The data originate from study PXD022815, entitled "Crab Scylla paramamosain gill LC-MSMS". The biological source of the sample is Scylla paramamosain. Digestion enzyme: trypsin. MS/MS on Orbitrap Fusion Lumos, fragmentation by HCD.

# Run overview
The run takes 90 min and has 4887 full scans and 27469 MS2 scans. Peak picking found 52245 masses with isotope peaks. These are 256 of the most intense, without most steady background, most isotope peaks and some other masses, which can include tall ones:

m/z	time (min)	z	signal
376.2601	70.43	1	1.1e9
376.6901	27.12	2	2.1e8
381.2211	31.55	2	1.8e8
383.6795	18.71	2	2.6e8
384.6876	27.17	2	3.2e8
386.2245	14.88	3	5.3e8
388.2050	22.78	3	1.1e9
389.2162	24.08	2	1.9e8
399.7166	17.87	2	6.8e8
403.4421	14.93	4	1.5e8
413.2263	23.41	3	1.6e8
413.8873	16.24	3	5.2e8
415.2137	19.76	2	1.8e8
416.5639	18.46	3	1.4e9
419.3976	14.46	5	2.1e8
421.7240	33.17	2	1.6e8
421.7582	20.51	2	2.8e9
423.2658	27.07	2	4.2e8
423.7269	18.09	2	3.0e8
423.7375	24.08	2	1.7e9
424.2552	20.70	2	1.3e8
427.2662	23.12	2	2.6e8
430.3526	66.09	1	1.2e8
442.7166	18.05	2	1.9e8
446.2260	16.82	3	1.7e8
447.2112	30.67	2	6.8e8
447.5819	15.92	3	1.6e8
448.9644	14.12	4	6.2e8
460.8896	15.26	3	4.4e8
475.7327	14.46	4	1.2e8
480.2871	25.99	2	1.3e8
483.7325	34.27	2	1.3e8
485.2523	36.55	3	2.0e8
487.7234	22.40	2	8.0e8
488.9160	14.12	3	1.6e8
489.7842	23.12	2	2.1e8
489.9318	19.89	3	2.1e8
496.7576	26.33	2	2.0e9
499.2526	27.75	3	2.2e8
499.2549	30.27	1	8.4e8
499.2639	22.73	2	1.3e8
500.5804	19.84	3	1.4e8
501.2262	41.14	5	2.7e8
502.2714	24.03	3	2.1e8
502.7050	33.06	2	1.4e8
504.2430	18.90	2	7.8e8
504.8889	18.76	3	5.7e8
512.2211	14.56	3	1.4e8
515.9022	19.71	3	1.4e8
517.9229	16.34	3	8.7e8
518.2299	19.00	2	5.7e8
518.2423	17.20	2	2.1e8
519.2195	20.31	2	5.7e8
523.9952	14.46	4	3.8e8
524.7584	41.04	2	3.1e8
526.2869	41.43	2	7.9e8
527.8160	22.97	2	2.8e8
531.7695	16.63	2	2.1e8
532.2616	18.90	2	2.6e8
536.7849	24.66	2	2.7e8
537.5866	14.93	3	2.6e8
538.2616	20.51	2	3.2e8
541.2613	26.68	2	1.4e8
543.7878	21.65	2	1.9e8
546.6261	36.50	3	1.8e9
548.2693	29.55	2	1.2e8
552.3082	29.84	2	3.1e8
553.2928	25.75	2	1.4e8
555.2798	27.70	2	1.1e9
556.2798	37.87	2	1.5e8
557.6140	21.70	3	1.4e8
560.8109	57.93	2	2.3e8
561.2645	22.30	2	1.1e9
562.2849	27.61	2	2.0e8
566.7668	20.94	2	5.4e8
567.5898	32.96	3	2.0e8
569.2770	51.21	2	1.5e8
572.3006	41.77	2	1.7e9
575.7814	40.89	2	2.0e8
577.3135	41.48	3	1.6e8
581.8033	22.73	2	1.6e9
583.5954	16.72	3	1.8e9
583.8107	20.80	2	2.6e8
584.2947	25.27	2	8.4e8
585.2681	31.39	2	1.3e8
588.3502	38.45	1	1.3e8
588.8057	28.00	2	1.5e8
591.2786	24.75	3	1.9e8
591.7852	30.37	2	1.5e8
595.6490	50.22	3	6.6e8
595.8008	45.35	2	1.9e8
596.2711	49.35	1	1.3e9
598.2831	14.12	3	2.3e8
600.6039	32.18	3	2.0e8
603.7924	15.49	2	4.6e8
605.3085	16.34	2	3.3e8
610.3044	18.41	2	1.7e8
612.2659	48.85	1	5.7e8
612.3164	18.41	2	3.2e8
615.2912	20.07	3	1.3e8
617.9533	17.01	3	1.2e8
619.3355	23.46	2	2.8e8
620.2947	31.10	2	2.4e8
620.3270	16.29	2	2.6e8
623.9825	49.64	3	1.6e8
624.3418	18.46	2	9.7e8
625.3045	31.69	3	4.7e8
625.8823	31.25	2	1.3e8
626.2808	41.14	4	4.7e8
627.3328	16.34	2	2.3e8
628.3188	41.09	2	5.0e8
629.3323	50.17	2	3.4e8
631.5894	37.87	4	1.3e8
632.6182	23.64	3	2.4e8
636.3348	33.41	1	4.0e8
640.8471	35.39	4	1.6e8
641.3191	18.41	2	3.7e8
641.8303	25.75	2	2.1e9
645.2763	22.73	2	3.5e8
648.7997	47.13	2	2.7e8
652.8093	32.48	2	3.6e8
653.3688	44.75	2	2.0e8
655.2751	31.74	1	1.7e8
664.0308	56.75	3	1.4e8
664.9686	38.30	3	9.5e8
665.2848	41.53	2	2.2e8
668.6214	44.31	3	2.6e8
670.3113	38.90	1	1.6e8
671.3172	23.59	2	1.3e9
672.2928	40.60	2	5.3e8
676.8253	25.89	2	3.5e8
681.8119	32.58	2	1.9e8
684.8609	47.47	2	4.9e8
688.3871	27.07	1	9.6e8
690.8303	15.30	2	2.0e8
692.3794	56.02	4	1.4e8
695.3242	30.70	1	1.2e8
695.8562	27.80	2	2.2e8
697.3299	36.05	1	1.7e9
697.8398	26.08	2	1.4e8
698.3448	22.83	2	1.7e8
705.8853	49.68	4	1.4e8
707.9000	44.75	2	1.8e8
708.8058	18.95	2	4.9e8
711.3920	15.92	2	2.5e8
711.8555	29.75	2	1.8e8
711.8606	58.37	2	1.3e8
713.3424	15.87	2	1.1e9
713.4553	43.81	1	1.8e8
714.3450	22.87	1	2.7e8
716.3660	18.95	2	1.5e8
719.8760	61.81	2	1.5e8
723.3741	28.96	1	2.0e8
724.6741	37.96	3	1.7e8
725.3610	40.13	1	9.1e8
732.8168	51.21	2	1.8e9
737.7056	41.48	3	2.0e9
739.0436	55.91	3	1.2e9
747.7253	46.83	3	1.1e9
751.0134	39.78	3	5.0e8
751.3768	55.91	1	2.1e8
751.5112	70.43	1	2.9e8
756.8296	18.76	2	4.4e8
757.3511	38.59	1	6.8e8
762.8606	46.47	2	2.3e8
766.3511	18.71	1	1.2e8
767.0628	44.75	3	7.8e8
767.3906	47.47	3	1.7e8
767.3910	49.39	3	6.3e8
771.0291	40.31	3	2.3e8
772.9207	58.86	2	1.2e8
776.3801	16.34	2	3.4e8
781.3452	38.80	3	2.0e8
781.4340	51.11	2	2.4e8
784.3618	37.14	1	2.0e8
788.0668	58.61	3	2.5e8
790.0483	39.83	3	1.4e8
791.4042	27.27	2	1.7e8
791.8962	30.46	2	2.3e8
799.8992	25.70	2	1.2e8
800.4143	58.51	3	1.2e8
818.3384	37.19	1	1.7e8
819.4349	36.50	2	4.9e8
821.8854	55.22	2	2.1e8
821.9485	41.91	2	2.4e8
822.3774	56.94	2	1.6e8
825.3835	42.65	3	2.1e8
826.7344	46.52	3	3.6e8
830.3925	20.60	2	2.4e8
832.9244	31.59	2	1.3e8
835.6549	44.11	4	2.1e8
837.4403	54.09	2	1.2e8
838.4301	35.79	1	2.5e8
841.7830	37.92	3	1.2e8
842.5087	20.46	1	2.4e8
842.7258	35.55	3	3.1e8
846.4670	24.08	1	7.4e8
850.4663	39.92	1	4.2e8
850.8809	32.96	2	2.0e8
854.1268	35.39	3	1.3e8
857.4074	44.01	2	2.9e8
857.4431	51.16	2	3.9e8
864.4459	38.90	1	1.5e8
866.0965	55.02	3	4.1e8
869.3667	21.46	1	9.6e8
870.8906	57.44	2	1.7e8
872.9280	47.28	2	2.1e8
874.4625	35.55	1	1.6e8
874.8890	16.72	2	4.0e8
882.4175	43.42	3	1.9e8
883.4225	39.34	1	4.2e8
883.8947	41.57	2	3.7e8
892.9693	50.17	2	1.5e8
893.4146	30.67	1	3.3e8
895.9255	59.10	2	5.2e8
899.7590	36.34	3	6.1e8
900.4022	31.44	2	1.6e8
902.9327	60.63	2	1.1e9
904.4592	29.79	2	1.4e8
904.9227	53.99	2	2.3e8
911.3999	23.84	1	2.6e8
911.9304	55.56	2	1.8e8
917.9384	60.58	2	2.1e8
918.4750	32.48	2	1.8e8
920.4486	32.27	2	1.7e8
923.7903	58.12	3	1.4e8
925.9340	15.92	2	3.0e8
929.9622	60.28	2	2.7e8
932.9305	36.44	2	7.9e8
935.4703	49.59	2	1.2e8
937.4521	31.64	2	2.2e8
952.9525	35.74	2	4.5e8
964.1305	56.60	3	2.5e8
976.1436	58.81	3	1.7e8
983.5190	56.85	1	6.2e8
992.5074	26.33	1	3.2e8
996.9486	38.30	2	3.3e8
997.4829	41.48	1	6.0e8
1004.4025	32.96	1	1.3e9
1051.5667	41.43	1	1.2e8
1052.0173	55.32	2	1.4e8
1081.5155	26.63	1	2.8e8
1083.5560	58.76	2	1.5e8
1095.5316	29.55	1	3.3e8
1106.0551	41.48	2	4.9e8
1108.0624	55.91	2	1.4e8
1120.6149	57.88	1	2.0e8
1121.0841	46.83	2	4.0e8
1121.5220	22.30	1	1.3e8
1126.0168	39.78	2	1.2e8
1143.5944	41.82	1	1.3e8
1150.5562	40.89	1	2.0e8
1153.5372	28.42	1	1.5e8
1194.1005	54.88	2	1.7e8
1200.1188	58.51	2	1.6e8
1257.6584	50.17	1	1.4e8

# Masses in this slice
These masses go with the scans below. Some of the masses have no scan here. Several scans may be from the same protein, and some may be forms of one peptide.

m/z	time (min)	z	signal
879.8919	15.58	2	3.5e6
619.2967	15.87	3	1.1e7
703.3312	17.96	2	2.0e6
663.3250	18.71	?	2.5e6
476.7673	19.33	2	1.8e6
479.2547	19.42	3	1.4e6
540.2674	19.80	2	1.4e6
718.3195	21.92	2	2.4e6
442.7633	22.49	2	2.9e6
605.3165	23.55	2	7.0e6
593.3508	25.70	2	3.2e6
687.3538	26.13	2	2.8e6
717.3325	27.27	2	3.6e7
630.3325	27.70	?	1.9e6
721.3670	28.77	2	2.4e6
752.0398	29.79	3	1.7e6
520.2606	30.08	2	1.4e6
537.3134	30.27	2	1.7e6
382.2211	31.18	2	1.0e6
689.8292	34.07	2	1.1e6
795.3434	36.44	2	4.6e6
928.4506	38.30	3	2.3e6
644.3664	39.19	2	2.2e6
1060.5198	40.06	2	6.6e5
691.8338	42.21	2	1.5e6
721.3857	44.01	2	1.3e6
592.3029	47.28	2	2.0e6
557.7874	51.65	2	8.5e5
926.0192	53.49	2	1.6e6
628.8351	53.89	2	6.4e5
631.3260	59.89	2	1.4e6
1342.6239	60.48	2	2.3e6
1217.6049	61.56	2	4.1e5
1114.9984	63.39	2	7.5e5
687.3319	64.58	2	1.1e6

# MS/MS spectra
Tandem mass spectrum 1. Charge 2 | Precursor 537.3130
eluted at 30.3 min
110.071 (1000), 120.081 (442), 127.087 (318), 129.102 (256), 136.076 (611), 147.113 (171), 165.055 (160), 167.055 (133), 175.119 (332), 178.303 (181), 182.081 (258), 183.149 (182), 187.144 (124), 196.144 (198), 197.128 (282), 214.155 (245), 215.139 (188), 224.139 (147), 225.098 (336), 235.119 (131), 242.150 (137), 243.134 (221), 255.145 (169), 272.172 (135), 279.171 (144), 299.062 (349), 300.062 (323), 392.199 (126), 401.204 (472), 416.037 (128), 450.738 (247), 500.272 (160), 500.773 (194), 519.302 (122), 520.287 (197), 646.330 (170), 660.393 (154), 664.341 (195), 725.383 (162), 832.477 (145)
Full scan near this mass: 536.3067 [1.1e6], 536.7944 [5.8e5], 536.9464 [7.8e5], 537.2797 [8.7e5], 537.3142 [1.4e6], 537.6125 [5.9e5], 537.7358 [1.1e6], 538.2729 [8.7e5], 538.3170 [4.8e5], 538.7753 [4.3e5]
Peaks accounted for:
129.102 → y1-H2O
147.113 → y1
214.155 → a2
224.139 → b2-H2O
242.150 → b2
660.393 → y6
725.383 → b7-H2O
832.477 → y8
ID: QLTATLDAIK (0.90)

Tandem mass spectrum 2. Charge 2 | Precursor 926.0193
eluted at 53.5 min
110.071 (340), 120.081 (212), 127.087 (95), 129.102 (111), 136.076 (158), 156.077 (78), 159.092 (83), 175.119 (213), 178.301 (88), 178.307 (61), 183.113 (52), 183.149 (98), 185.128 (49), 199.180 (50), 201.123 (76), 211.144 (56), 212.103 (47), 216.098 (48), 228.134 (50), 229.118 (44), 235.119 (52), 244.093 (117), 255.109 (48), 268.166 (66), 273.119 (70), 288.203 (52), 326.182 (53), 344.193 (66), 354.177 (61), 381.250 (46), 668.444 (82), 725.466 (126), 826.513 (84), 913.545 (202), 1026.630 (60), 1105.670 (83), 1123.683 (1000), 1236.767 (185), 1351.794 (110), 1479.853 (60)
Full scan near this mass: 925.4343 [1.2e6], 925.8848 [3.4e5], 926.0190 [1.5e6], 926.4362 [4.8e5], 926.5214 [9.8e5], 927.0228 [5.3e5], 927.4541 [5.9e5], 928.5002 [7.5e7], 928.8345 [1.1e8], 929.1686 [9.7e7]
Peaks accounted for:
175.119 → y1
183.113 → IS-H2O internal
183.149 → LP-CO internal
201.123 → IS internal
211.144 → LP internal
212.103 → GPG internal
216.098 → b3
228.134 → VQ internal
229.118 → DL internal
244.093 → QD internal
255.109 → b4-H2O
268.166 → PGL internal
273.119 → b4
288.203 → y2
354.177 → b5-H2O
381.250 → PGLI internal
668.444 → y6
725.466 → y7
826.513 → y8
913.545 → y9
1026.630 → y10
1105.670 → y11-H2O
1123.683 → y11
1236.767 → y12
1351.794 → y13
1479.853 → y14
ID: GTGGVQDLPISTGPGLIIR (0.99)

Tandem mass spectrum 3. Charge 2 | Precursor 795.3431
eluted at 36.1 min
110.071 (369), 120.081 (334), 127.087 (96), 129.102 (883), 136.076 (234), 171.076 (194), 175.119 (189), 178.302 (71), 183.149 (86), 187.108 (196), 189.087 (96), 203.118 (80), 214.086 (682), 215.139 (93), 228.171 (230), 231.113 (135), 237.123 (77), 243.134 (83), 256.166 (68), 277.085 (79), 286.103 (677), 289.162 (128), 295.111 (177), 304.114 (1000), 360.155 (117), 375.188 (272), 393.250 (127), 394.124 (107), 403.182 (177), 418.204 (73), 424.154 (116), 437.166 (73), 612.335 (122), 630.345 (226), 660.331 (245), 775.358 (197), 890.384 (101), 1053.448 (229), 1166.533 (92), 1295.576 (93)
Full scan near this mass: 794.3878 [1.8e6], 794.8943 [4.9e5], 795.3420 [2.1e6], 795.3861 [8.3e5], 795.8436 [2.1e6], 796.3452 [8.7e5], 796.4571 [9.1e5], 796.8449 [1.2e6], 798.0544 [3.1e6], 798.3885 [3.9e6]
Peaks accounted for:
120.081 → Imm-F
136.076 → Imm-Y
175.119 → y1
231.113 → b2-CH4SO
289.162 → y2
295.111 → b2
360.155 → b3-CH4SO
394.124 → YDD internal
418.204 → y3
424.154 → b3
660.331 → y5
775.358 → y6
890.384 → y7
1053.448 → y8
1166.533 → y9
1295.576 → y10
ID: FM[Oxidation]EIYDDLEENR (0.99)

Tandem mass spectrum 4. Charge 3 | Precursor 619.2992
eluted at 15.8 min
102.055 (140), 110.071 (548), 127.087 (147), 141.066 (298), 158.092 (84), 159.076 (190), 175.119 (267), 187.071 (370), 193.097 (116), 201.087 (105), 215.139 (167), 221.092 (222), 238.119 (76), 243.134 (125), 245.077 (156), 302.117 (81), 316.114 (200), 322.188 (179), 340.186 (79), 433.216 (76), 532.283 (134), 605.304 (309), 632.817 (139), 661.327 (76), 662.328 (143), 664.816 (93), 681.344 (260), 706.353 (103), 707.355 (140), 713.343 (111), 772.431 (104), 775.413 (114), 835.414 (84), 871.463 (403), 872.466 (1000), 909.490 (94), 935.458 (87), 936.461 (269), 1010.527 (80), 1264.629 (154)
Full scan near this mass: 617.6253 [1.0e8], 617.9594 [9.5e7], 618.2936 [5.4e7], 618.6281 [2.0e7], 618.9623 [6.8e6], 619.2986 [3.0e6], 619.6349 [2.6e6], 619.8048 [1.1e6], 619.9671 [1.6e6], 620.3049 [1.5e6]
Peaks accounted for:
102.055 → Imm-E
110.071 → Imm-H
158.092 → y1-NH3
175.119 → y1
215.139 → a2
243.134 → b2
632.817 → y11-CH4SO²⁺
664.816 → y11²⁺
681.344 → y12-CH4SO²⁺
713.343 → y12²⁺
772.431 → y7-CH4SO
909.490 → y8-CH4SO
1264.629 → y11-CH4SO
ID: IETSPPEEHSM[Oxidation]QVTVR (0.90)

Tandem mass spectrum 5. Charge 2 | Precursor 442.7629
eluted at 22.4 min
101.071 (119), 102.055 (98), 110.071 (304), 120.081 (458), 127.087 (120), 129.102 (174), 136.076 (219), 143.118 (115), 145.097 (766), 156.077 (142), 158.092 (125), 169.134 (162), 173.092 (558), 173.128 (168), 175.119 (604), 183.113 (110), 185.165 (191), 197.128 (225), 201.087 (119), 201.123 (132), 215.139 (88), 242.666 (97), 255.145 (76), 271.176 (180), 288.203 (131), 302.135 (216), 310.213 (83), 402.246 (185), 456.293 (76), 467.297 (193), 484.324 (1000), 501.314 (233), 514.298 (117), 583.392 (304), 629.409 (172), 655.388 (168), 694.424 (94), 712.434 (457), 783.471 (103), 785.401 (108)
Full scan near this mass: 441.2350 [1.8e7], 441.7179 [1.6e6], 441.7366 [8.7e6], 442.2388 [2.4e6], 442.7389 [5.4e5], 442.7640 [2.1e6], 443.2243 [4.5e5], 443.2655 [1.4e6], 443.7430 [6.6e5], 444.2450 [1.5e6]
Peaks accounted for:
102.055 → Imm-E
145.097 → a2
158.092 → y1-NH3
169.134 → VP-CO internal
173.092 → b2
175.119 → y1
197.128 → VP internal
201.087 → AE internal
242.666 → y4²⁺
271.176 → y2-NH3
288.203 → y2
302.135 → b3
310.213 → PVL internal
467.297 → y4-NH3
484.324 → y4
583.392 → y5
694.424 → y6-H2O
712.434 → y6
783.471 → y7
ID: TAEVPVLR (0.99)

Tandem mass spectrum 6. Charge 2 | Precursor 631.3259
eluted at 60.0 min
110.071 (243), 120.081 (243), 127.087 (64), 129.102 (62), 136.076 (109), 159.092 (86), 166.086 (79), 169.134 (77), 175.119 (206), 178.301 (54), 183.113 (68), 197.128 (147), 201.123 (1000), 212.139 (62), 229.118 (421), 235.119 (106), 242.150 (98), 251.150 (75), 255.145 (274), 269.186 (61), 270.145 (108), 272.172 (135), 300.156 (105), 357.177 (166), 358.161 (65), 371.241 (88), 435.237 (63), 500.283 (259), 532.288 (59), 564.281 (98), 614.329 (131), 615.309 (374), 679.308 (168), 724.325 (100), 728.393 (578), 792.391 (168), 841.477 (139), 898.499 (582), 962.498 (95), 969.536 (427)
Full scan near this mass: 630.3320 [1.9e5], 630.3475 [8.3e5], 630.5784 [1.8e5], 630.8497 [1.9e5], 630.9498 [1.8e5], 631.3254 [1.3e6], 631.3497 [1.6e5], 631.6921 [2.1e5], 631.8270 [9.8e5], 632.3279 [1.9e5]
Peaks accounted for:
175.119 → y1
201.123 → a2
229.118 → b2
242.150 → LAG internal
300.156 → b3
357.177 → b4
358.161 → LDE internal
371.241 → y3-CH4SO
435.237 → y3
500.283 → y4-CH4SO
564.281 → y4
615.309 → y5-CH4SO
679.308 → y5
728.393 → y6-CH4SO
792.391 → y6
841.477 → y7-CH4SO
898.499 → y8-CH4SO
962.498 → y8
969.536 → y9-CH4SO
ID: DLAGLLDELM[Oxidation]R (0.99)

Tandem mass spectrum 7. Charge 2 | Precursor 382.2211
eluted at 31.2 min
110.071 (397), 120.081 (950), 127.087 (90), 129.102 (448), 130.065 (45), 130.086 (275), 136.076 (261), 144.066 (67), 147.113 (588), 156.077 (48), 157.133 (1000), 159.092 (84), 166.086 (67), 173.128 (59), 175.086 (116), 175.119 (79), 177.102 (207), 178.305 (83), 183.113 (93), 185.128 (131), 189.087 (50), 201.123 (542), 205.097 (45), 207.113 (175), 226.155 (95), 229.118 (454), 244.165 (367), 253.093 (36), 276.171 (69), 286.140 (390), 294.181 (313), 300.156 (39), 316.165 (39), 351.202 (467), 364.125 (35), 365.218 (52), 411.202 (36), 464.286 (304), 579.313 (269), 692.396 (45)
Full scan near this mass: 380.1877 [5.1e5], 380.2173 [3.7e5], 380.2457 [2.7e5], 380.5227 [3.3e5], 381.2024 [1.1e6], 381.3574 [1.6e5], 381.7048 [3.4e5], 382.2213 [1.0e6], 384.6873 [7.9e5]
Peaks accounted for:
120.081 → Imm-F
129.102 → y1-H2O
130.086 → y1-NH3
147.113 → y1
157.133 → a2
177.102 → GF-CO internal
185.128 → b2
201.123 → LD-CO internal
205.097 → GF internal
229.118 → LD internal
276.171 → y2-H2O
286.140 → DLG internal
294.181 → y2
300.156 → b3
351.202 → y3
464.286 → y4
579.313 → y5
692.396 → y6
ID: ALDLGFK (0.95)

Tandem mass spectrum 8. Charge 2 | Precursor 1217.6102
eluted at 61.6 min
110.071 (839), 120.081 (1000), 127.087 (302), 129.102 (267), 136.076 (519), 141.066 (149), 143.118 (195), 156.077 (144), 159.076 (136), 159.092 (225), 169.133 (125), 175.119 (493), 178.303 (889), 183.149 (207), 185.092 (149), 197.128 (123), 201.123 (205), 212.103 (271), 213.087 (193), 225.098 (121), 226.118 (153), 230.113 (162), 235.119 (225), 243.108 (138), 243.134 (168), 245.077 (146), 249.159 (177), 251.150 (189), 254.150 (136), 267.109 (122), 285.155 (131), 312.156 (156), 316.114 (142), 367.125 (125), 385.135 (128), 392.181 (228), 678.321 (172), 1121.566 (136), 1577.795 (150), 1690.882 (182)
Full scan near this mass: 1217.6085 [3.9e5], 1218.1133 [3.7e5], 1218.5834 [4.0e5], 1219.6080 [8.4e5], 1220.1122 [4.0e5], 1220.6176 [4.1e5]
Peaks accounted for:
141.066 → b2-H2O
159.076 → b2
159.092 → Imm-W
175.119 → y1
212.103 → b3-H2O
230.113 → b3
678.321 → y5
ID: ASAEDASIIQTQVTELVTSWER (0.60)

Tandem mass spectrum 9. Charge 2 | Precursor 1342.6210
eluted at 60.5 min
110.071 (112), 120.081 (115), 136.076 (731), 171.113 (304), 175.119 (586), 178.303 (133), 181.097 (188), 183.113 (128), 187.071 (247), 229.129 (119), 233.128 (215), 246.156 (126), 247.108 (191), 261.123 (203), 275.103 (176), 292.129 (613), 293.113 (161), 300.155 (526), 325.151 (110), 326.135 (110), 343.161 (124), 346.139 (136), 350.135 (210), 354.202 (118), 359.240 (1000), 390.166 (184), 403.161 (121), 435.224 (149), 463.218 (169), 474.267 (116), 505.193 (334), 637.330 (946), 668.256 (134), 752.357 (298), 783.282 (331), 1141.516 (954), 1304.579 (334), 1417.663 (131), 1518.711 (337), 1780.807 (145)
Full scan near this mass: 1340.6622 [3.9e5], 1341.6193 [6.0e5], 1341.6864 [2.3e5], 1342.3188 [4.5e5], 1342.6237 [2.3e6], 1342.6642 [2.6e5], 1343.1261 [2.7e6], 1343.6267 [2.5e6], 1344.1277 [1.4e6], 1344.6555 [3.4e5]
Peaks accounted for:
120.081 → Imm-F
136.076 → Imm-Y
171.113 → b2
175.119 → y1
187.071 → GE internal
229.129 → y2-NH3
233.128 → YP-CO internal
246.156 → y2
261.123 → YP internal
275.103 → EY-H2O internal
292.129 → YQ internal
293.113 → EY internal
300.155 → b3
343.161 → QVD internal
350.135 → GEY internal
359.240 → y3
390.166 → PYE internal
435.224 → a4
463.218 → b4
474.267 → y4
505.193 → PYED internal
637.330 → y5
668.256 → PYEDY internal
752.357 → y6
783.282 → PYEDYD internal
1141.516 → y9
1304.579 → y10
1417.663 → y11
1518.711 → y12
1780.807 → y14
ID: LGEYQVDVFDTLYPYEDYDLAR (0.99)

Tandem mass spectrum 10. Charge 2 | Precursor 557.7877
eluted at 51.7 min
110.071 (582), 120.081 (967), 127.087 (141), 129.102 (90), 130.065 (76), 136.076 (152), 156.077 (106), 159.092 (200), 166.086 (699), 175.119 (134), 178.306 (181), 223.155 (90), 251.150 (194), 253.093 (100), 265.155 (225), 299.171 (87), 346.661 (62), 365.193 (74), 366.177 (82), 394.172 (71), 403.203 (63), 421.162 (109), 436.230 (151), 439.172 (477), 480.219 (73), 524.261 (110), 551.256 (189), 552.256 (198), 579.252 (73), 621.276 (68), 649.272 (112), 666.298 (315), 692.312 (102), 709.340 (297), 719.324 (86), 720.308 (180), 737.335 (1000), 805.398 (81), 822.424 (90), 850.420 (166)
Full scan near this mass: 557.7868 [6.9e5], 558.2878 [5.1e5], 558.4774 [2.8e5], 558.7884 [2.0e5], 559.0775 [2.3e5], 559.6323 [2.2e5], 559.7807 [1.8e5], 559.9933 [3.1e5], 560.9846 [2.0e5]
Peaks accounted for:
110.071 → Imm-H
120.081 → Imm-F
159.092 → Imm-W
166.086 → y1
223.155 → HL-CO internal
251.150 → HL internal
253.093 → DH internal
265.155 → y2
299.171 → LNA internal
365.193 → HLN internal
366.177 → DHL internal
421.162 → b3-H2O
436.230 → HLNA internal
439.172 → b3
480.219 → DHLN internal
524.261 → a4
552.256 → b4
649.272 → b5-NH3
666.298 → b5
709.340 → a6
719.324 → b6-H2O
720.308 → b6-NH3
737.335 → b6
822.424 → a7
850.420 → b7
ID: WDHLNAIVF (0.99)

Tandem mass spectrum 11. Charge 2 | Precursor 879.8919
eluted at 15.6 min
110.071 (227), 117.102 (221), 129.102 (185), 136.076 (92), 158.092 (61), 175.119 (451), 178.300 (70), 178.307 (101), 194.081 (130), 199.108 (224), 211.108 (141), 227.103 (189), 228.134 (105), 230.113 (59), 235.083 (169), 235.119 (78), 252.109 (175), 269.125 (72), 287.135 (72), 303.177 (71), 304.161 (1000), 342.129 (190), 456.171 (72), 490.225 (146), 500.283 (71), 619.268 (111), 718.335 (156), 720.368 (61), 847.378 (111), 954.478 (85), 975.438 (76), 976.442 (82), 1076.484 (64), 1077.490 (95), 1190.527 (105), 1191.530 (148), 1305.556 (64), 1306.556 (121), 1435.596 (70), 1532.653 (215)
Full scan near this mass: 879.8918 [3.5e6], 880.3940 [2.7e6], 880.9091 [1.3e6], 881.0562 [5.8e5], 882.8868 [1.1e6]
Peaks accounted for:
158.092 → y1-NH3
175.119 → y1
199.108 → PE-CO internal
211.108 → b2-NH3
227.103 → PE internal
228.134 → b2
230.113 → TQ internal
287.135 → y2-NH3
304.161 → y2
342.129 → PED internal
456.171 → PEDN internal
490.225 → y4
619.268 → y5
718.335 → y6
847.378 → y7
975.438 → y8
976.442 → y8 M+1
1076.484 → y9
1190.527 → y10
1191.530 → y10 M+1
1305.556 → y11
ID: VQPEDNTQEVEADER (0.99)

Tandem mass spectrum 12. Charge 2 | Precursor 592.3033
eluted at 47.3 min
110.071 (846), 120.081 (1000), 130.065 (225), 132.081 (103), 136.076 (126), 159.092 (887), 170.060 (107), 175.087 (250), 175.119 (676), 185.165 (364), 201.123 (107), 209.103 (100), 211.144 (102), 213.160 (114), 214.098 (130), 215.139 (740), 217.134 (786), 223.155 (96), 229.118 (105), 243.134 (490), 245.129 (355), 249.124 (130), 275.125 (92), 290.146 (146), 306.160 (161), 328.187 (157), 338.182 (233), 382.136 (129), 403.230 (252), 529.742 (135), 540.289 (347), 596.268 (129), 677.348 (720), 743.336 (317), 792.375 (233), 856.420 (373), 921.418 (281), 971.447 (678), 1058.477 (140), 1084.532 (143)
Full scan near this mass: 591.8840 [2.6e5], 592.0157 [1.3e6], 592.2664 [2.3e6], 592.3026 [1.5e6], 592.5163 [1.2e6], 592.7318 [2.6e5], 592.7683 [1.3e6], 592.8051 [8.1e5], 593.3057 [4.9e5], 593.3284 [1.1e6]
Peaks accounted for:
120.081 → Imm-F
136.076 → Imm-Y
175.119 → y1
185.165 → a2
213.160 → b2
328.187 → b3
338.182 → y2
596.268 → y4
743.336 → y5
856.420 → y6
971.447 → y7
1084.532 → y8
ID: VLDLFEEYR (0.99)

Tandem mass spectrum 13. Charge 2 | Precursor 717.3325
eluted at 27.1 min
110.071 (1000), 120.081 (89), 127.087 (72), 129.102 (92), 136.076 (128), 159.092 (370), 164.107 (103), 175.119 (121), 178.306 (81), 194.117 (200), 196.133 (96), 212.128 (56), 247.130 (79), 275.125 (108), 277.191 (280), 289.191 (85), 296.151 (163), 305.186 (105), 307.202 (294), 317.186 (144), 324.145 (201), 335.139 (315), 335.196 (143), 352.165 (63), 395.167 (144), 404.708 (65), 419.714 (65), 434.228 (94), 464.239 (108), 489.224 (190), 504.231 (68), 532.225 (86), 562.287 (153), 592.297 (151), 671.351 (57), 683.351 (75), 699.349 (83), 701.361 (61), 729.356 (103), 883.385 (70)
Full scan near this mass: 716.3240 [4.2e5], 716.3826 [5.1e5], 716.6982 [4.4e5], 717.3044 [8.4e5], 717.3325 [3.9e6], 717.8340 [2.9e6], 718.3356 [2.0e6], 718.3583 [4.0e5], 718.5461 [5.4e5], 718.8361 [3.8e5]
Peaks accounted for: -
ID: no reliable match

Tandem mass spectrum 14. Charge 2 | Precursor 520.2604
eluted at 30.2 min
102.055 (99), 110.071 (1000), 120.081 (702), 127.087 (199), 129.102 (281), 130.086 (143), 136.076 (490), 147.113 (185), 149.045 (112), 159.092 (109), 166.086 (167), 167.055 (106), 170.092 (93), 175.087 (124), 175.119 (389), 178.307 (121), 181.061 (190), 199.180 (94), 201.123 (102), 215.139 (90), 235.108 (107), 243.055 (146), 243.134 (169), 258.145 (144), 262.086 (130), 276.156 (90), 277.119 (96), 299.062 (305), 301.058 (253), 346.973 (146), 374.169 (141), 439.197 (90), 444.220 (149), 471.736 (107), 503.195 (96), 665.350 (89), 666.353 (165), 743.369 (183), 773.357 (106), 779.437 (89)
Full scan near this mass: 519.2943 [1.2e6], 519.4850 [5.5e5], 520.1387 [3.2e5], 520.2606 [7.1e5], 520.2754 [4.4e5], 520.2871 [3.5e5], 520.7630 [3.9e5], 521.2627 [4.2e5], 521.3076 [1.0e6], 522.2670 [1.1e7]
Peaks accounted for:
102.055 → Imm-E
120.081 → Imm-F
129.102 → y1-H2O
130.086 → y1-NH3
147.113 → y1
258.145 → y2-H2O
262.086 → b2
276.156 → y2
665.350 → y5
ID: NM[Oxidation]LEFLEK (0.99)

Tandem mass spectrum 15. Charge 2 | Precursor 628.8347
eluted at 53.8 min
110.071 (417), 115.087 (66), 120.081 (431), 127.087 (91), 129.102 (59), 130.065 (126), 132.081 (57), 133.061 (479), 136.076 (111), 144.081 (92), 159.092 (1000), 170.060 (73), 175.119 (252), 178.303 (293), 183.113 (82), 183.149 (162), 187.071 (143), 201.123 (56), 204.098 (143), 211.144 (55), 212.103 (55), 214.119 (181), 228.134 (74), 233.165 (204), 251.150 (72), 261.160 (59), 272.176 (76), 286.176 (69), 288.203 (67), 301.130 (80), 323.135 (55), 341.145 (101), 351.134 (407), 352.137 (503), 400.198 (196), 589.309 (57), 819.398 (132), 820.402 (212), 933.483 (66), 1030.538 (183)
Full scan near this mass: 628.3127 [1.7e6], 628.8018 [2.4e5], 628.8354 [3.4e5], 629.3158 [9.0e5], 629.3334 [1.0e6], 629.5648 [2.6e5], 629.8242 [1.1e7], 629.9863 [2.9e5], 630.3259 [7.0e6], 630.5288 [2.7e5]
Peaks accounted for:
159.092 → Imm-W
175.119 → y1
228.134 → b2
589.309 → y4
819.398 → y6
ID: LNPITEWLDR (0.90)

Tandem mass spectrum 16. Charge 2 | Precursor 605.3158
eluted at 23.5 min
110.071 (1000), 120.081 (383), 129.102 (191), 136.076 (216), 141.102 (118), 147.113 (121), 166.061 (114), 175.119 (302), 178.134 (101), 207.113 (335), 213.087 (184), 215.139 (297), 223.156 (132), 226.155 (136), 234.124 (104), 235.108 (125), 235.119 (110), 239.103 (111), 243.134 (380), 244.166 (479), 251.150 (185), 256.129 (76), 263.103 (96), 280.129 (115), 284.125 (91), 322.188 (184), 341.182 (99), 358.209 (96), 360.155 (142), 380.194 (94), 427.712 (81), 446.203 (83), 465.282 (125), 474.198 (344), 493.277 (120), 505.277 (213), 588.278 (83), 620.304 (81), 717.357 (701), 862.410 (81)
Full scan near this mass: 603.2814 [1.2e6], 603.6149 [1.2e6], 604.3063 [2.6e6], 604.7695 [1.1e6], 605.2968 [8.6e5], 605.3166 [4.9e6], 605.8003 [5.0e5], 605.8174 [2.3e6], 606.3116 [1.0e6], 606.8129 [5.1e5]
Peaks accounted for:
110.071 → Imm-H
120.081 → Imm-F
129.102 → y1-H2O
147.113 → y1
213.087 → PD internal
215.139 → a2
223.156 → IH-CO internal
226.155 → y2-H2O
235.108 → DF-CO internal
235.119 → HP internal
243.134 → b2
244.166 → y2
251.150 → IH internal
263.103 → DF internal
341.182 → y3-NH3
358.209 → y3
360.155 → PDF internal
380.194 → EIH internal
427.712 → y7²⁺
465.282 → a4
474.198 → PDFN internal
493.277 → b4
505.277 → y4
620.304 → y5
717.357 → y6
ID: IEIHPDFNPK (0.99)

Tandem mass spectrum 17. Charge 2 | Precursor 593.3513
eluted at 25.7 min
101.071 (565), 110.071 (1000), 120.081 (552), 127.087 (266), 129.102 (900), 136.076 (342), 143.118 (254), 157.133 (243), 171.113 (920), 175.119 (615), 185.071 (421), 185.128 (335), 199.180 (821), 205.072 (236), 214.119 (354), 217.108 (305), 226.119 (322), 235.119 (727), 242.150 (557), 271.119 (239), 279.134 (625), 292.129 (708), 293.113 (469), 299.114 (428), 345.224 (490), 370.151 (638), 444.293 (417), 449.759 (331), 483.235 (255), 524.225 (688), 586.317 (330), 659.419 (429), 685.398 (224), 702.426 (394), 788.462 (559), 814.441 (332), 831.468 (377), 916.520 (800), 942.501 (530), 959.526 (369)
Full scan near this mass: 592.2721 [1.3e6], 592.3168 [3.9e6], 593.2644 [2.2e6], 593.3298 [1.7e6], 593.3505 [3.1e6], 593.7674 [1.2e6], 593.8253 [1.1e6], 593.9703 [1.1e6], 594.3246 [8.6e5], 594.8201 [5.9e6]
Peaks accounted for:
101.071 → Imm-Q
175.119 → y1
199.180 → a2
345.224 → y3
444.293 → y4
685.398 → y6-NH3
702.426 → y6
814.441 → y7-NH3
831.468 → y7
942.501 → y8-NH3
959.526 → y8
ID: LLQESK[Carbamyl]VGLR (0.90)

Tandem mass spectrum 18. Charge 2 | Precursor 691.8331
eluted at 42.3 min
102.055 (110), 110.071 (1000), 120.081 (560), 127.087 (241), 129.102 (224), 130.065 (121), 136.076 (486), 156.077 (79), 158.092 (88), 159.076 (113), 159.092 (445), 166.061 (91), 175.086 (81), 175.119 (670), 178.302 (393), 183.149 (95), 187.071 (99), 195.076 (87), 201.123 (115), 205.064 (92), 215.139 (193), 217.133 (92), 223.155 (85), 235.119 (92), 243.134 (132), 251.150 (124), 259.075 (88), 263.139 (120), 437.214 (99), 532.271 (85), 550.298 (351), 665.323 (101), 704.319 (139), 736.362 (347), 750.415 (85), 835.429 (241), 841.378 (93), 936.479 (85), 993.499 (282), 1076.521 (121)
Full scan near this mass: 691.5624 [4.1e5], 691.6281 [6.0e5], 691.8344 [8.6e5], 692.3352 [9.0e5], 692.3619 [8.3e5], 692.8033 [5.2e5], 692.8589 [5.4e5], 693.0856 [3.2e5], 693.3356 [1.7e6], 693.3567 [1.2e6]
Peaks accounted for:
102.055 → Imm-E
120.081 → Imm-F
158.092 → y1-NH3
175.119 → y1
215.139 → a2
243.134 → b2
437.214 → y3
550.298 → y4
665.323 → y5
736.362 → y6
835.429 → y7
936.479 → y8
993.499 → y9
ID: LEM[Oxidation]GTVADIFDR (0.99)

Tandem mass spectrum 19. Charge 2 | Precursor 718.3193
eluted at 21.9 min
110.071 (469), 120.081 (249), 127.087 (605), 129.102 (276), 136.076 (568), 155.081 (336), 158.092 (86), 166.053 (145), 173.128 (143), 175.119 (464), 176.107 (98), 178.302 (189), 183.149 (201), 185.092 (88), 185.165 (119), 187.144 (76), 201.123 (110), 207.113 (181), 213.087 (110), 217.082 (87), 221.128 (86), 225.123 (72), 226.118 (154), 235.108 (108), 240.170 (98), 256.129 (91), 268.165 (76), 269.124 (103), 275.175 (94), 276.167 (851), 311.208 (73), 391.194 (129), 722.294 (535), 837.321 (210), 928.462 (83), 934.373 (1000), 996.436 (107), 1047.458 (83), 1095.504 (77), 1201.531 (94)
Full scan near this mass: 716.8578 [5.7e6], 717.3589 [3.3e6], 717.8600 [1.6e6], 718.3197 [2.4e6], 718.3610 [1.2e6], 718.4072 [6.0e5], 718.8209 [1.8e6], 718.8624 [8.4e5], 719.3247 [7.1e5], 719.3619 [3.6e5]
Peaks accounted for:
127.087 → GP-CO internal
136.076 → Imm-Y
155.081 → GP internal
158.092 → y1-NH3
175.119 → y1
185.092 → PD-CO internal
207.113 → a2
213.087 → PD internal
217.082 → SE internal
226.118 → AGP internal
235.108 → b2
268.165 → GPL internal
276.167 → y2
391.194 → y3
722.294 → y6
837.321 → y7
934.373 → y8
1047.458 → y9
1201.531 → y11
ID: YAGPLPDSEDDTR (0.99)

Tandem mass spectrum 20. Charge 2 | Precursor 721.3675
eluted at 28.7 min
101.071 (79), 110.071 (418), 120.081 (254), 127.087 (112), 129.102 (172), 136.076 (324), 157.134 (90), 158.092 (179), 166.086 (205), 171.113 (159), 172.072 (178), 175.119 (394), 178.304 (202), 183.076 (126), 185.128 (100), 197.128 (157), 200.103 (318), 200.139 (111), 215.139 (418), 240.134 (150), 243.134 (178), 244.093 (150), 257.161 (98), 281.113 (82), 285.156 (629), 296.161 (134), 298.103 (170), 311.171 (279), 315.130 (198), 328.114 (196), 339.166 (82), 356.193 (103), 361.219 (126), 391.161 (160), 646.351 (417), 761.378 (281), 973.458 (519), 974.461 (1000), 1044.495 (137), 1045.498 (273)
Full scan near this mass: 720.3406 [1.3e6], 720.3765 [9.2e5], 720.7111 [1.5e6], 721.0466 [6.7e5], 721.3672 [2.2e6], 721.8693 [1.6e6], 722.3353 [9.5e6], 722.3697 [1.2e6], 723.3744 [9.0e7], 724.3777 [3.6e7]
Peaks accounted for:
158.092 → y1-NH3
171.113 → b2
175.119 → y1
257.161 → a3
285.156 → b3
328.114 → PDD internal
356.193 → GNLA internal
361.219 → y3
646.351 → y6
761.378 → y7
973.458 → y9
1044.495 → y10
ID: IGNLAPDDVGESVR (0.99)

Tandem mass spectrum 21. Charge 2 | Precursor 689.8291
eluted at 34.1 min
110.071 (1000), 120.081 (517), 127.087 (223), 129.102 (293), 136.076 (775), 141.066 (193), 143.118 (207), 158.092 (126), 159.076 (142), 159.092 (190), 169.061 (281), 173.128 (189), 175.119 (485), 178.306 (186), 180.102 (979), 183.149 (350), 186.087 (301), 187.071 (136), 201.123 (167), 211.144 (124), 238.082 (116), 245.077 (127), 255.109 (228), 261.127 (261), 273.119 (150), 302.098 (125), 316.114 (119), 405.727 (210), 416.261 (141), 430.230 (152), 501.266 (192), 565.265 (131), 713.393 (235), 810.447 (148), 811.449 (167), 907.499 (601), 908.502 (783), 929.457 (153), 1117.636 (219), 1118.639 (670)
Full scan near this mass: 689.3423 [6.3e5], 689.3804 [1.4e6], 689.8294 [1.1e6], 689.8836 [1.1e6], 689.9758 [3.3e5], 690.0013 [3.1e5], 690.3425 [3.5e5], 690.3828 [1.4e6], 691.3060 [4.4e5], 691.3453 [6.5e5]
Peaks accounted for:
129.102 → y1-H2O
158.092 → a2
169.061 → b2-NH3
186.087 → b2
255.109 → b3-H2O
273.119 → b3
430.230 → y4-CH4SO
501.266 → y5-CH4SO
565.265 → y5
929.457 → y9-CH4SO
ID: GQSLEDALAM[Oxidation]AEK (0.90)

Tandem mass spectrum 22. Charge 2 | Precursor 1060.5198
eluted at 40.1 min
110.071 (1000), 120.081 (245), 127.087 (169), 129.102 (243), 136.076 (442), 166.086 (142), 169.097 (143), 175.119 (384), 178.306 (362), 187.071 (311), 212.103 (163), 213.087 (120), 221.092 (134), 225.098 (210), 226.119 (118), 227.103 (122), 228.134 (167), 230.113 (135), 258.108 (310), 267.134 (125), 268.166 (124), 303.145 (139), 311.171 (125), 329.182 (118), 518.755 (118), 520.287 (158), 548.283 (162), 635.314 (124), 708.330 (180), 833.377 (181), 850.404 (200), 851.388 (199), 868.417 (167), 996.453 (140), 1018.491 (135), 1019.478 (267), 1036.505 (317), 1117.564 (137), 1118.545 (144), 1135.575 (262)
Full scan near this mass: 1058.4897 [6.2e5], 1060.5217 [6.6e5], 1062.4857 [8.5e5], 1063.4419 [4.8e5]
Peaks accounted for:
110.071 → Imm-H
120.081 → Imm-F
136.076 → Imm-Y
166.086 → y1
169.097 → PA internal
187.071 → GE internal
212.103 → b2-H2O
213.087 → b2-NH3
221.092 → YG internal
225.098 → HS internal
228.134 → VQ internal
230.113 → b2
258.108 → GEA internal
267.134 → y2
268.166 → PAV internal
311.171 → b3-H2O
329.182 → b3
518.755 → b10²⁺
548.283 → b5-NH3
635.314 → b6-NH3
850.404 → b8-H2O
851.388 → b8-NH3
868.417 → b8
1018.491 → b10-H2O
1019.478 → b10-NH3
1036.505 → b10
1117.564 → b11-H2O
1118.545 → b11-NH3
1135.575 → b11
ID: QTVVHSESPAVVQYGEAATF (0.90)

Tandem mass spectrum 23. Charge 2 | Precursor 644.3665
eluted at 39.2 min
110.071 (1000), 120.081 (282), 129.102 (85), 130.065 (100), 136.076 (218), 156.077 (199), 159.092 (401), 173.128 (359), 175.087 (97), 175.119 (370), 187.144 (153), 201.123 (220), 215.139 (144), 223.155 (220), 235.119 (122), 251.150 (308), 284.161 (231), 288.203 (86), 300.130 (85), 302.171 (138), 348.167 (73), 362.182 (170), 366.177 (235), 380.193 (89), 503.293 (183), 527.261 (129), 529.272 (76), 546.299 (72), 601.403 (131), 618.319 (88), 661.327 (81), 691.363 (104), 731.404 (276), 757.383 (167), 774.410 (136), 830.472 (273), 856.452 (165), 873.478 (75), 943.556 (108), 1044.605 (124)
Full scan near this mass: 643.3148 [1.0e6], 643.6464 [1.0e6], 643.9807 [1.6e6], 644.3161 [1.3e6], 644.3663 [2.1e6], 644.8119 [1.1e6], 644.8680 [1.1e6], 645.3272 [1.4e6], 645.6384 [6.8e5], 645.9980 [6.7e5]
Peaks accounted for:
173.128 → a2
175.119 → y1
201.123 → b2
284.161 → b3-H2O
302.171 → b3
529.272 → y4-NH3
546.299 → y4
661.327 → y5
757.383 → y6-NH3
774.410 → y6
856.452 → y7-NH3
873.478 → y7
ID: SLTLVLDK[Carbamyl]AER (0.85)

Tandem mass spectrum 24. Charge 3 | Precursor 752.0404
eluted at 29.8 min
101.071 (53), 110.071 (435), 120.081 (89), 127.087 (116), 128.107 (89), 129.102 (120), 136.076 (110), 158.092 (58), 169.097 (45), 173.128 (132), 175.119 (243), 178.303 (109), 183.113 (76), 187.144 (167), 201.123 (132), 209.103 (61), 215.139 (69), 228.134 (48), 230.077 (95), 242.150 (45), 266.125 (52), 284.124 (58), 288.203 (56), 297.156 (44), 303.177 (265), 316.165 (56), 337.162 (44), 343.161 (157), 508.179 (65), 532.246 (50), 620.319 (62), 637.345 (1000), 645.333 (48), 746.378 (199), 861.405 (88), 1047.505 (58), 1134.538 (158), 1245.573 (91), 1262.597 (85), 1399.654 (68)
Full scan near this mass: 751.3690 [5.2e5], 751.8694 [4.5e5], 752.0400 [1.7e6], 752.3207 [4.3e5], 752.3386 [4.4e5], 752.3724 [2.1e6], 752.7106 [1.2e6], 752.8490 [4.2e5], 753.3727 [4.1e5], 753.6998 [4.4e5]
Peaks accounted for:
101.071 → Imm-Q
110.071 → Imm-H
158.092 → y1-NH3
173.128 → a2
175.119 → y1
183.113 → b2-H2O
187.144 → TI-CO internal
201.123 → b2
209.103 → AH internal
215.139 → TI internal
228.134 → IN internal
230.077 → ND internal
242.150 → IQ internal
266.125 → HQ internal
303.177 → y3
337.162 → QAH internal
343.161 → IND internal
532.246 → y5
645.333 → y6
746.378 → y7
861.405 → y8
1047.505 → y10
1134.538 → y11
1245.573 → y12-NH3
1262.597 → y12
1399.654 → y13
ID: VTINDIQAHQSSVDTLNDAGR (0.99)

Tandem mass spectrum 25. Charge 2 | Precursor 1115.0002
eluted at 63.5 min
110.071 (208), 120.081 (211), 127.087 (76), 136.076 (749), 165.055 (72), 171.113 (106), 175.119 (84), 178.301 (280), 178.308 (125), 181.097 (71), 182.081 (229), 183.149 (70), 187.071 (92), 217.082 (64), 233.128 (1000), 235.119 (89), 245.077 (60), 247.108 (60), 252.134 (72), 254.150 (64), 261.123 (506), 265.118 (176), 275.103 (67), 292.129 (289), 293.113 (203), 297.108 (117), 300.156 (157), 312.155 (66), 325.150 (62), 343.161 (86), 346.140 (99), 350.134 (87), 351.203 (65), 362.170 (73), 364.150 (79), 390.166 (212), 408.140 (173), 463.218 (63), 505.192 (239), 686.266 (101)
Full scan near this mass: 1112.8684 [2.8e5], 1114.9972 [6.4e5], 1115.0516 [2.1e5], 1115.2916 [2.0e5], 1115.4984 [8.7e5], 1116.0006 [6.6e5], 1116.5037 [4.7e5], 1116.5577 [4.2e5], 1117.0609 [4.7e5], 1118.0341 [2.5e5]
Relative to scan 9, the neutral mass is about 455.24 Da lighter. Shared peaks include that scan's b2, b3 and b4. Moved by the same mass: that scan's y6 to 297.108 (y2 here), y9 to 686.266 (y5 here).
Peaks accounted for:
120.081 → Imm-F
136.076 → Imm-Y
171.113 → b2
182.081 → y1
297.108 → y2
300.156 → b3
343.161 → QVD internal
346.140 → FDT-H2O internal
350.134 → GEY internal
362.170 → DVF internal
364.150 → FDT internal
390.166 → PYE internal
408.140 → y3-H2O
463.218 → b4
505.192 → PYED internal
686.266 → y5
ID: LGEYQVDVFDTLYPYEDY (0.80)

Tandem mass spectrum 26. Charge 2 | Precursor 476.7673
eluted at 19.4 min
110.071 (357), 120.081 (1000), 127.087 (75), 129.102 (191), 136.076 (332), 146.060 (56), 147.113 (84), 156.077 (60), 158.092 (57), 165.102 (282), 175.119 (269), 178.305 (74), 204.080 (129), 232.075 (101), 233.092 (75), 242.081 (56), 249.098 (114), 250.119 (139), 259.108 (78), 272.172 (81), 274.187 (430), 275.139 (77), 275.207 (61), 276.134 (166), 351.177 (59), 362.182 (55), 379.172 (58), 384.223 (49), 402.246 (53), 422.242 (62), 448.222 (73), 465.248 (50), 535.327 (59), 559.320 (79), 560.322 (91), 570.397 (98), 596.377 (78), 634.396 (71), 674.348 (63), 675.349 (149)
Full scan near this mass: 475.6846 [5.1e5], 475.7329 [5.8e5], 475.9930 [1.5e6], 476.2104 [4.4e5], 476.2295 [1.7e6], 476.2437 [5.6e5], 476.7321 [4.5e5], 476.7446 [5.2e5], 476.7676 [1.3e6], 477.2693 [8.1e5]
Peaks accounted for: -
ID: not identified

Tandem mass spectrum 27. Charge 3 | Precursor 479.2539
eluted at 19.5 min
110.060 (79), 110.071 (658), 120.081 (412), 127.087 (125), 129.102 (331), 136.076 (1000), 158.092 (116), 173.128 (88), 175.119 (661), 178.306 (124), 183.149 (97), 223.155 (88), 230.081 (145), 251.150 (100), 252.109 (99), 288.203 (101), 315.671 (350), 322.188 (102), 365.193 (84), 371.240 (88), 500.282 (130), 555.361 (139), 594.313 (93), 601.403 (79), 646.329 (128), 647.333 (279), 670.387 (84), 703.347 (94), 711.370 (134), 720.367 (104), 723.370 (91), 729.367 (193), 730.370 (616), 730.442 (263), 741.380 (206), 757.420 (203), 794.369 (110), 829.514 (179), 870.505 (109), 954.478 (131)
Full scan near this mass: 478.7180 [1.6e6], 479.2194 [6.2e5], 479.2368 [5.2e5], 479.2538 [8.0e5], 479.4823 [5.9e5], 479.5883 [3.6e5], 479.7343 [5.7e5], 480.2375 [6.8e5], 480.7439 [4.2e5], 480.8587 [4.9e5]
Peaks accounted for:
110.071 → Imm-H
158.092 → y1-NH3
175.119 → y1
288.203 → y2
365.193 → b3
371.240 → y3-CH4SO
555.361 → y5-CH4SO
670.387 → y6-CH4SO
757.420 → y7-CH4SO
870.505 → y8-CH4SO
ID: LNHHISDALM[Oxidation]LR (0.90)

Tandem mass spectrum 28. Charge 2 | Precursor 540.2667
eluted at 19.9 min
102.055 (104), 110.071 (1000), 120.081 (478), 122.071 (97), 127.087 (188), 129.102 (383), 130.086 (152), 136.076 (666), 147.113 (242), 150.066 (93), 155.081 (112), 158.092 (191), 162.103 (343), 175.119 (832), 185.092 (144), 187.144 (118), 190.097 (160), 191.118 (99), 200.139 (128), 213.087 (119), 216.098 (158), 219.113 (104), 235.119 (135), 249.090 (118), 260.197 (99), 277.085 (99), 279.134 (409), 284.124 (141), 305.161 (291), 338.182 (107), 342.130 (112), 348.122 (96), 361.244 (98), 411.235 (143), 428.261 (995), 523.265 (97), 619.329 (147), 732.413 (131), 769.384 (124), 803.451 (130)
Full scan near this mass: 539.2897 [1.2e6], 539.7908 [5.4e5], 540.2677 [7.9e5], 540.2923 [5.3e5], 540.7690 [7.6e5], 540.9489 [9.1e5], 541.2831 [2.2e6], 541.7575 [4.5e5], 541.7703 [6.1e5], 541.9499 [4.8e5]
Peaks accounted for:
102.055 → Imm-E
129.102 → y1-H2O
130.086 → y1-NH3
147.113 → y1
213.087 → b2-CH4SO
249.090 → a2
260.197 → y2
277.085 → b2
284.124 → b3-CH4SO
348.122 → b3
361.244 → y3
619.329 → y5
732.413 → y6
803.451 → y7
ID: M[Oxidation]EALEETLK (0.90)

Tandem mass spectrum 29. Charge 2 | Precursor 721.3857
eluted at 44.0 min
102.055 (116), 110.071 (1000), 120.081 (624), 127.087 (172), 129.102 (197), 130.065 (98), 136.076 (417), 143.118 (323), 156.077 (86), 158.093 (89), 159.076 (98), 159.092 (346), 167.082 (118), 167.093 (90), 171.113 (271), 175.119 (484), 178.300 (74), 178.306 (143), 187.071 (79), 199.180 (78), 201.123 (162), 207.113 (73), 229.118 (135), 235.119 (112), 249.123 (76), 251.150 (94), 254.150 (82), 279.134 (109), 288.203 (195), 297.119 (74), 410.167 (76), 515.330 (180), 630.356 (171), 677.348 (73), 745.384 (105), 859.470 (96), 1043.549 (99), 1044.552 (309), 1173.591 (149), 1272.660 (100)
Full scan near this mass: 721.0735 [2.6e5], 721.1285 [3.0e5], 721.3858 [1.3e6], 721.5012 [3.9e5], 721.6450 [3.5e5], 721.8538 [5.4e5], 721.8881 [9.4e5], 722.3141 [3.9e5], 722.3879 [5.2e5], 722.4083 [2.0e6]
Peaks accounted for:
102.055 → Imm-E
143.118 → a2
158.093 → y1-NH3
171.113 → b2
175.119 → y1
515.330 → y4
630.356 → y5
677.348 → y12-NH3²⁺
745.384 → y6
1043.549 → y9
ID: AVVEGQLDDLLNR (0.98)

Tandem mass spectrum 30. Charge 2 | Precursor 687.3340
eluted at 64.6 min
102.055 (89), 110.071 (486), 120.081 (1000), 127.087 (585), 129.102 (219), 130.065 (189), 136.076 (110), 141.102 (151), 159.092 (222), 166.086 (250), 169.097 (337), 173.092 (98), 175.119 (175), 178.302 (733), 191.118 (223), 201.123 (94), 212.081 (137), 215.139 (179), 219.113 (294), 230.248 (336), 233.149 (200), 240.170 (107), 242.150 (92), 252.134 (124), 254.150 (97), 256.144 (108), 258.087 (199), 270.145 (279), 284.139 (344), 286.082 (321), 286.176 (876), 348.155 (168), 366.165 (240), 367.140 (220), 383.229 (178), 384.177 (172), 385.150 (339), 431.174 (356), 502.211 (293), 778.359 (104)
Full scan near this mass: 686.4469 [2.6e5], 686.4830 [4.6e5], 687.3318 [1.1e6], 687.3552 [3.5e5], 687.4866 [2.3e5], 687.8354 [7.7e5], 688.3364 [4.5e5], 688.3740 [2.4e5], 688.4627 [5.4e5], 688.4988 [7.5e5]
Peaks accounted for:
102.055 → Imm-E
120.081 → Imm-F
159.092 → Imm-W
166.086 → y1
191.118 → a2
219.113 → b2
348.155 → b3
431.174 → PWM[Oxidation] internal
502.211 → PWM[Oxidation]A internal
778.359 → b6
ID: FAEFPWM[Oxidation]AIVF (0.50)

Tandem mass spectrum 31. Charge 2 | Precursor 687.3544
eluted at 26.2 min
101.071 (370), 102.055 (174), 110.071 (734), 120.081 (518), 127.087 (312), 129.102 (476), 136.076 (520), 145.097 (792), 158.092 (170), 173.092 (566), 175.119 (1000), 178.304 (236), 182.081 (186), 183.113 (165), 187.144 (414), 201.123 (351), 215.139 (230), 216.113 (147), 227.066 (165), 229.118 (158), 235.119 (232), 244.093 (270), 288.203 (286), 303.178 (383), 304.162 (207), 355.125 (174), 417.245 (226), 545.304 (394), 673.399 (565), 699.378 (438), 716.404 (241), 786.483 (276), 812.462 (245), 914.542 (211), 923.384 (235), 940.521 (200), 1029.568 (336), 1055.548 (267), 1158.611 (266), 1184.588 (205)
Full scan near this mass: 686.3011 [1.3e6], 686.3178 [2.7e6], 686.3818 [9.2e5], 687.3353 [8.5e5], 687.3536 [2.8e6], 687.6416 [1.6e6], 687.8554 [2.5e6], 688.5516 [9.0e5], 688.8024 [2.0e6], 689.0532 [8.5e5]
Peaks accounted for: -
ID: no reliable match

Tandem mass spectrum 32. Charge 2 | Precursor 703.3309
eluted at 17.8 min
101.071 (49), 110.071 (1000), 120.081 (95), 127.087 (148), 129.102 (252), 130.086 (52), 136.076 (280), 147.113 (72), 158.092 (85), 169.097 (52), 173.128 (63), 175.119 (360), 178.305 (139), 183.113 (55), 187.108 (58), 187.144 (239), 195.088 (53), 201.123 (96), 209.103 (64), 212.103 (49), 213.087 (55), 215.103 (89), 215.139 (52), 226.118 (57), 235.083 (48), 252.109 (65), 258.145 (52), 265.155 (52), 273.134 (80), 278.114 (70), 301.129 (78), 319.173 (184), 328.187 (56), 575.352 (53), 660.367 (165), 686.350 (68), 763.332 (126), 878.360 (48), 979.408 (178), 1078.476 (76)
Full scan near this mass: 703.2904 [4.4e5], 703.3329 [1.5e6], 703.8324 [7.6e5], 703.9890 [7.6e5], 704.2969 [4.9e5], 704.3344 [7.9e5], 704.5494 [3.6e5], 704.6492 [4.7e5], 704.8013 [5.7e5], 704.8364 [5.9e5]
Peaks accounted for:
158.092 → y1-NH3
175.119 → y1
187.108 → a2
215.103 → b2
319.173 → y3
328.187 → b3
763.332 → y7
878.360 → y8
979.408 → y9
1078.476 → y10
ID: VDIVTDNTNDGSR (0.99)

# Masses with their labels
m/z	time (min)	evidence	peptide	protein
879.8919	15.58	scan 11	VQPEDNTQEVEADER	Calpain-B (A0AAW0U279)
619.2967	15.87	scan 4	IETSPPEEHSM[Oxidation]QVTVR	Ig-like domain-containing protein (A0AAW0UZC0)
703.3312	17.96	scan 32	VDIVTDNTNDGSR	Ig-like domain-containing protein (A0AAW0UZC0)
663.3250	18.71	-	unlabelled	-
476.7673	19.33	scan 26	unlabelled	-
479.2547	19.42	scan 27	LNHHISDALM[Oxidation]LR	Calpain-B (A0AAW0U279)
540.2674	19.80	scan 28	M[Oxidation]EALEETLK	Dystonin (A0AAW0SHI8)
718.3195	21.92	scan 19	YAGPLPDSEDDTR	Dystonin (A0AAW0SHI8)
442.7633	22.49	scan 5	TAEVPVLR	Sulfite oxidase (A0AAW0TIW0)
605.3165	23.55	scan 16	IEIHPDFNPK	Peptidase S1 domain-containing protein (A0AAW0TGC7)
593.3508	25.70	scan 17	LLQESK[Carbamyl]VGLR	Dystonin (A0AAW0SHI8)
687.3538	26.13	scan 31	unlabelled	-
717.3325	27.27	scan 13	unlabelled	-
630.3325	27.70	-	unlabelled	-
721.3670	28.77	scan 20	IGNLAPDDVGESVR	Sulfite oxidase (A0AAW0TIW0)
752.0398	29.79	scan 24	VTINDIQAHQSSVDTLNDAGR	Dystonin (A0AAW0SHI8)
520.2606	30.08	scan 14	NM[Oxidation]LEFLEK	Dystonin (A0AAW0SHI8)
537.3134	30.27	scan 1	QLTATLDAIK	Dystonin (A0AAW0SHI8)
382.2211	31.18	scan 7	ALDLGFK	Dystonin (A0AAW0SHI8)
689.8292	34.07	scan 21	GQSLEDALAM[Oxidation]AEK	Dystonin (A0AAW0SHI8)
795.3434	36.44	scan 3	FM[Oxidation]EIYDDLEENR	Dystonin (A0AAW0SHI8)
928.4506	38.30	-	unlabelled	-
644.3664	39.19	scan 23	SLTLVLDK[Carbamyl]AER	Dystonin (A0AAW0SHI8)
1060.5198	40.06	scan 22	QTVVHSESPAVVQYGEAATF	Ig-like domain-containing protein (A0AAW0UZC0)
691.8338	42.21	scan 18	LEM[Oxidation]GTVADIFDR	Dystonin (A0AAW0SHI8)
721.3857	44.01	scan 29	AVVEGQLDDLLNR	Dystonin (A0AAW0SHI8)
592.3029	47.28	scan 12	VLDLFEEYR	Sulfite oxidase (A0AAW0TIW0)
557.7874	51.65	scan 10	WDHLNAIVF	Dystonin (A0AAW0SHI8)
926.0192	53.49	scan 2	GTGGVQDLPISTGPGLIIR	Ig-like domain-containing protein (A0AAW0TXX7)
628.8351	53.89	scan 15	LNPITEWLDR	Dystonin (A0AAW0SHI8)
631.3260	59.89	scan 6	DLAGLLDELM[Oxidation]R	Dystonin (A0AAW0SHI8)
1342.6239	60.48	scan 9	LGEYQVDVFDTLYPYEDYDLAR	Peptidase S1 domain-containing protein (A0AAW0TGC7)
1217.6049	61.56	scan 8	ASAEDASIIQTQVTELVTSWER (uncertain)	Dystonin (A0AAW0SHI8), if the peptide is right
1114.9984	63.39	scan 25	LGEYQVDVFDTLYPYEDY (uncertain)	Peptidase S1 domain-containing protein (A0AAW0TGC7), if the peptide is right
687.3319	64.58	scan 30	FAEFPWM[Oxidation]AIVF (uncertain)	Peptidase S1 domain-containing protein (A0AAW0TGC7), if the peptide is right

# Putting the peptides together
- Scans 1, 3, 6, 7, 10, 14, 15, 17, 18, 19, 21, 23, 24, 28 and 29: 15 peptides of Dystonin (O3P69_016548, A0AAW0SHI8). These scans cover residues 75-85, 466-475, 586-594, 1013-1025, 1037-1045, 1054-1063, 1148-1157, 1688-1700, 1816-1823, 1963-1983, 2071-2082, 2240-2246, 2490-2502, 2578-2588 and 2873-2884 of its 2995 residues. Scan 8 may belong here too.
- Scans 4, 22 and 32: 3 peptides of Ig-like domain-containing protein (O3P69_007661, A0AAW0UZC0). These scans cover residues 205-224, 294-309 and 1172-1184 of its 1457 residues.
- Scans 5, 12 and 20: 3 peptides of Sulfite oxidase (O3P69_018271, A0AAW0TIW0). These scans cover residues 137-159 and 485-492 of its 538 residues.
- Scans 9 and 16: 2 peptides of Peptidase S1 domain-containing protein (O3P69_016457, A0AAW0TGC7). These scans cover residues 559-590 of its 762 residues. Scans 25 and 30 may belong here too.
- Scans 11 and 27: 2 peptides of Calpain-B (O3P69_006344, A0AAW0U279). These scans cover residues 1022-1036 and 1139-1150 of its 1202 residues.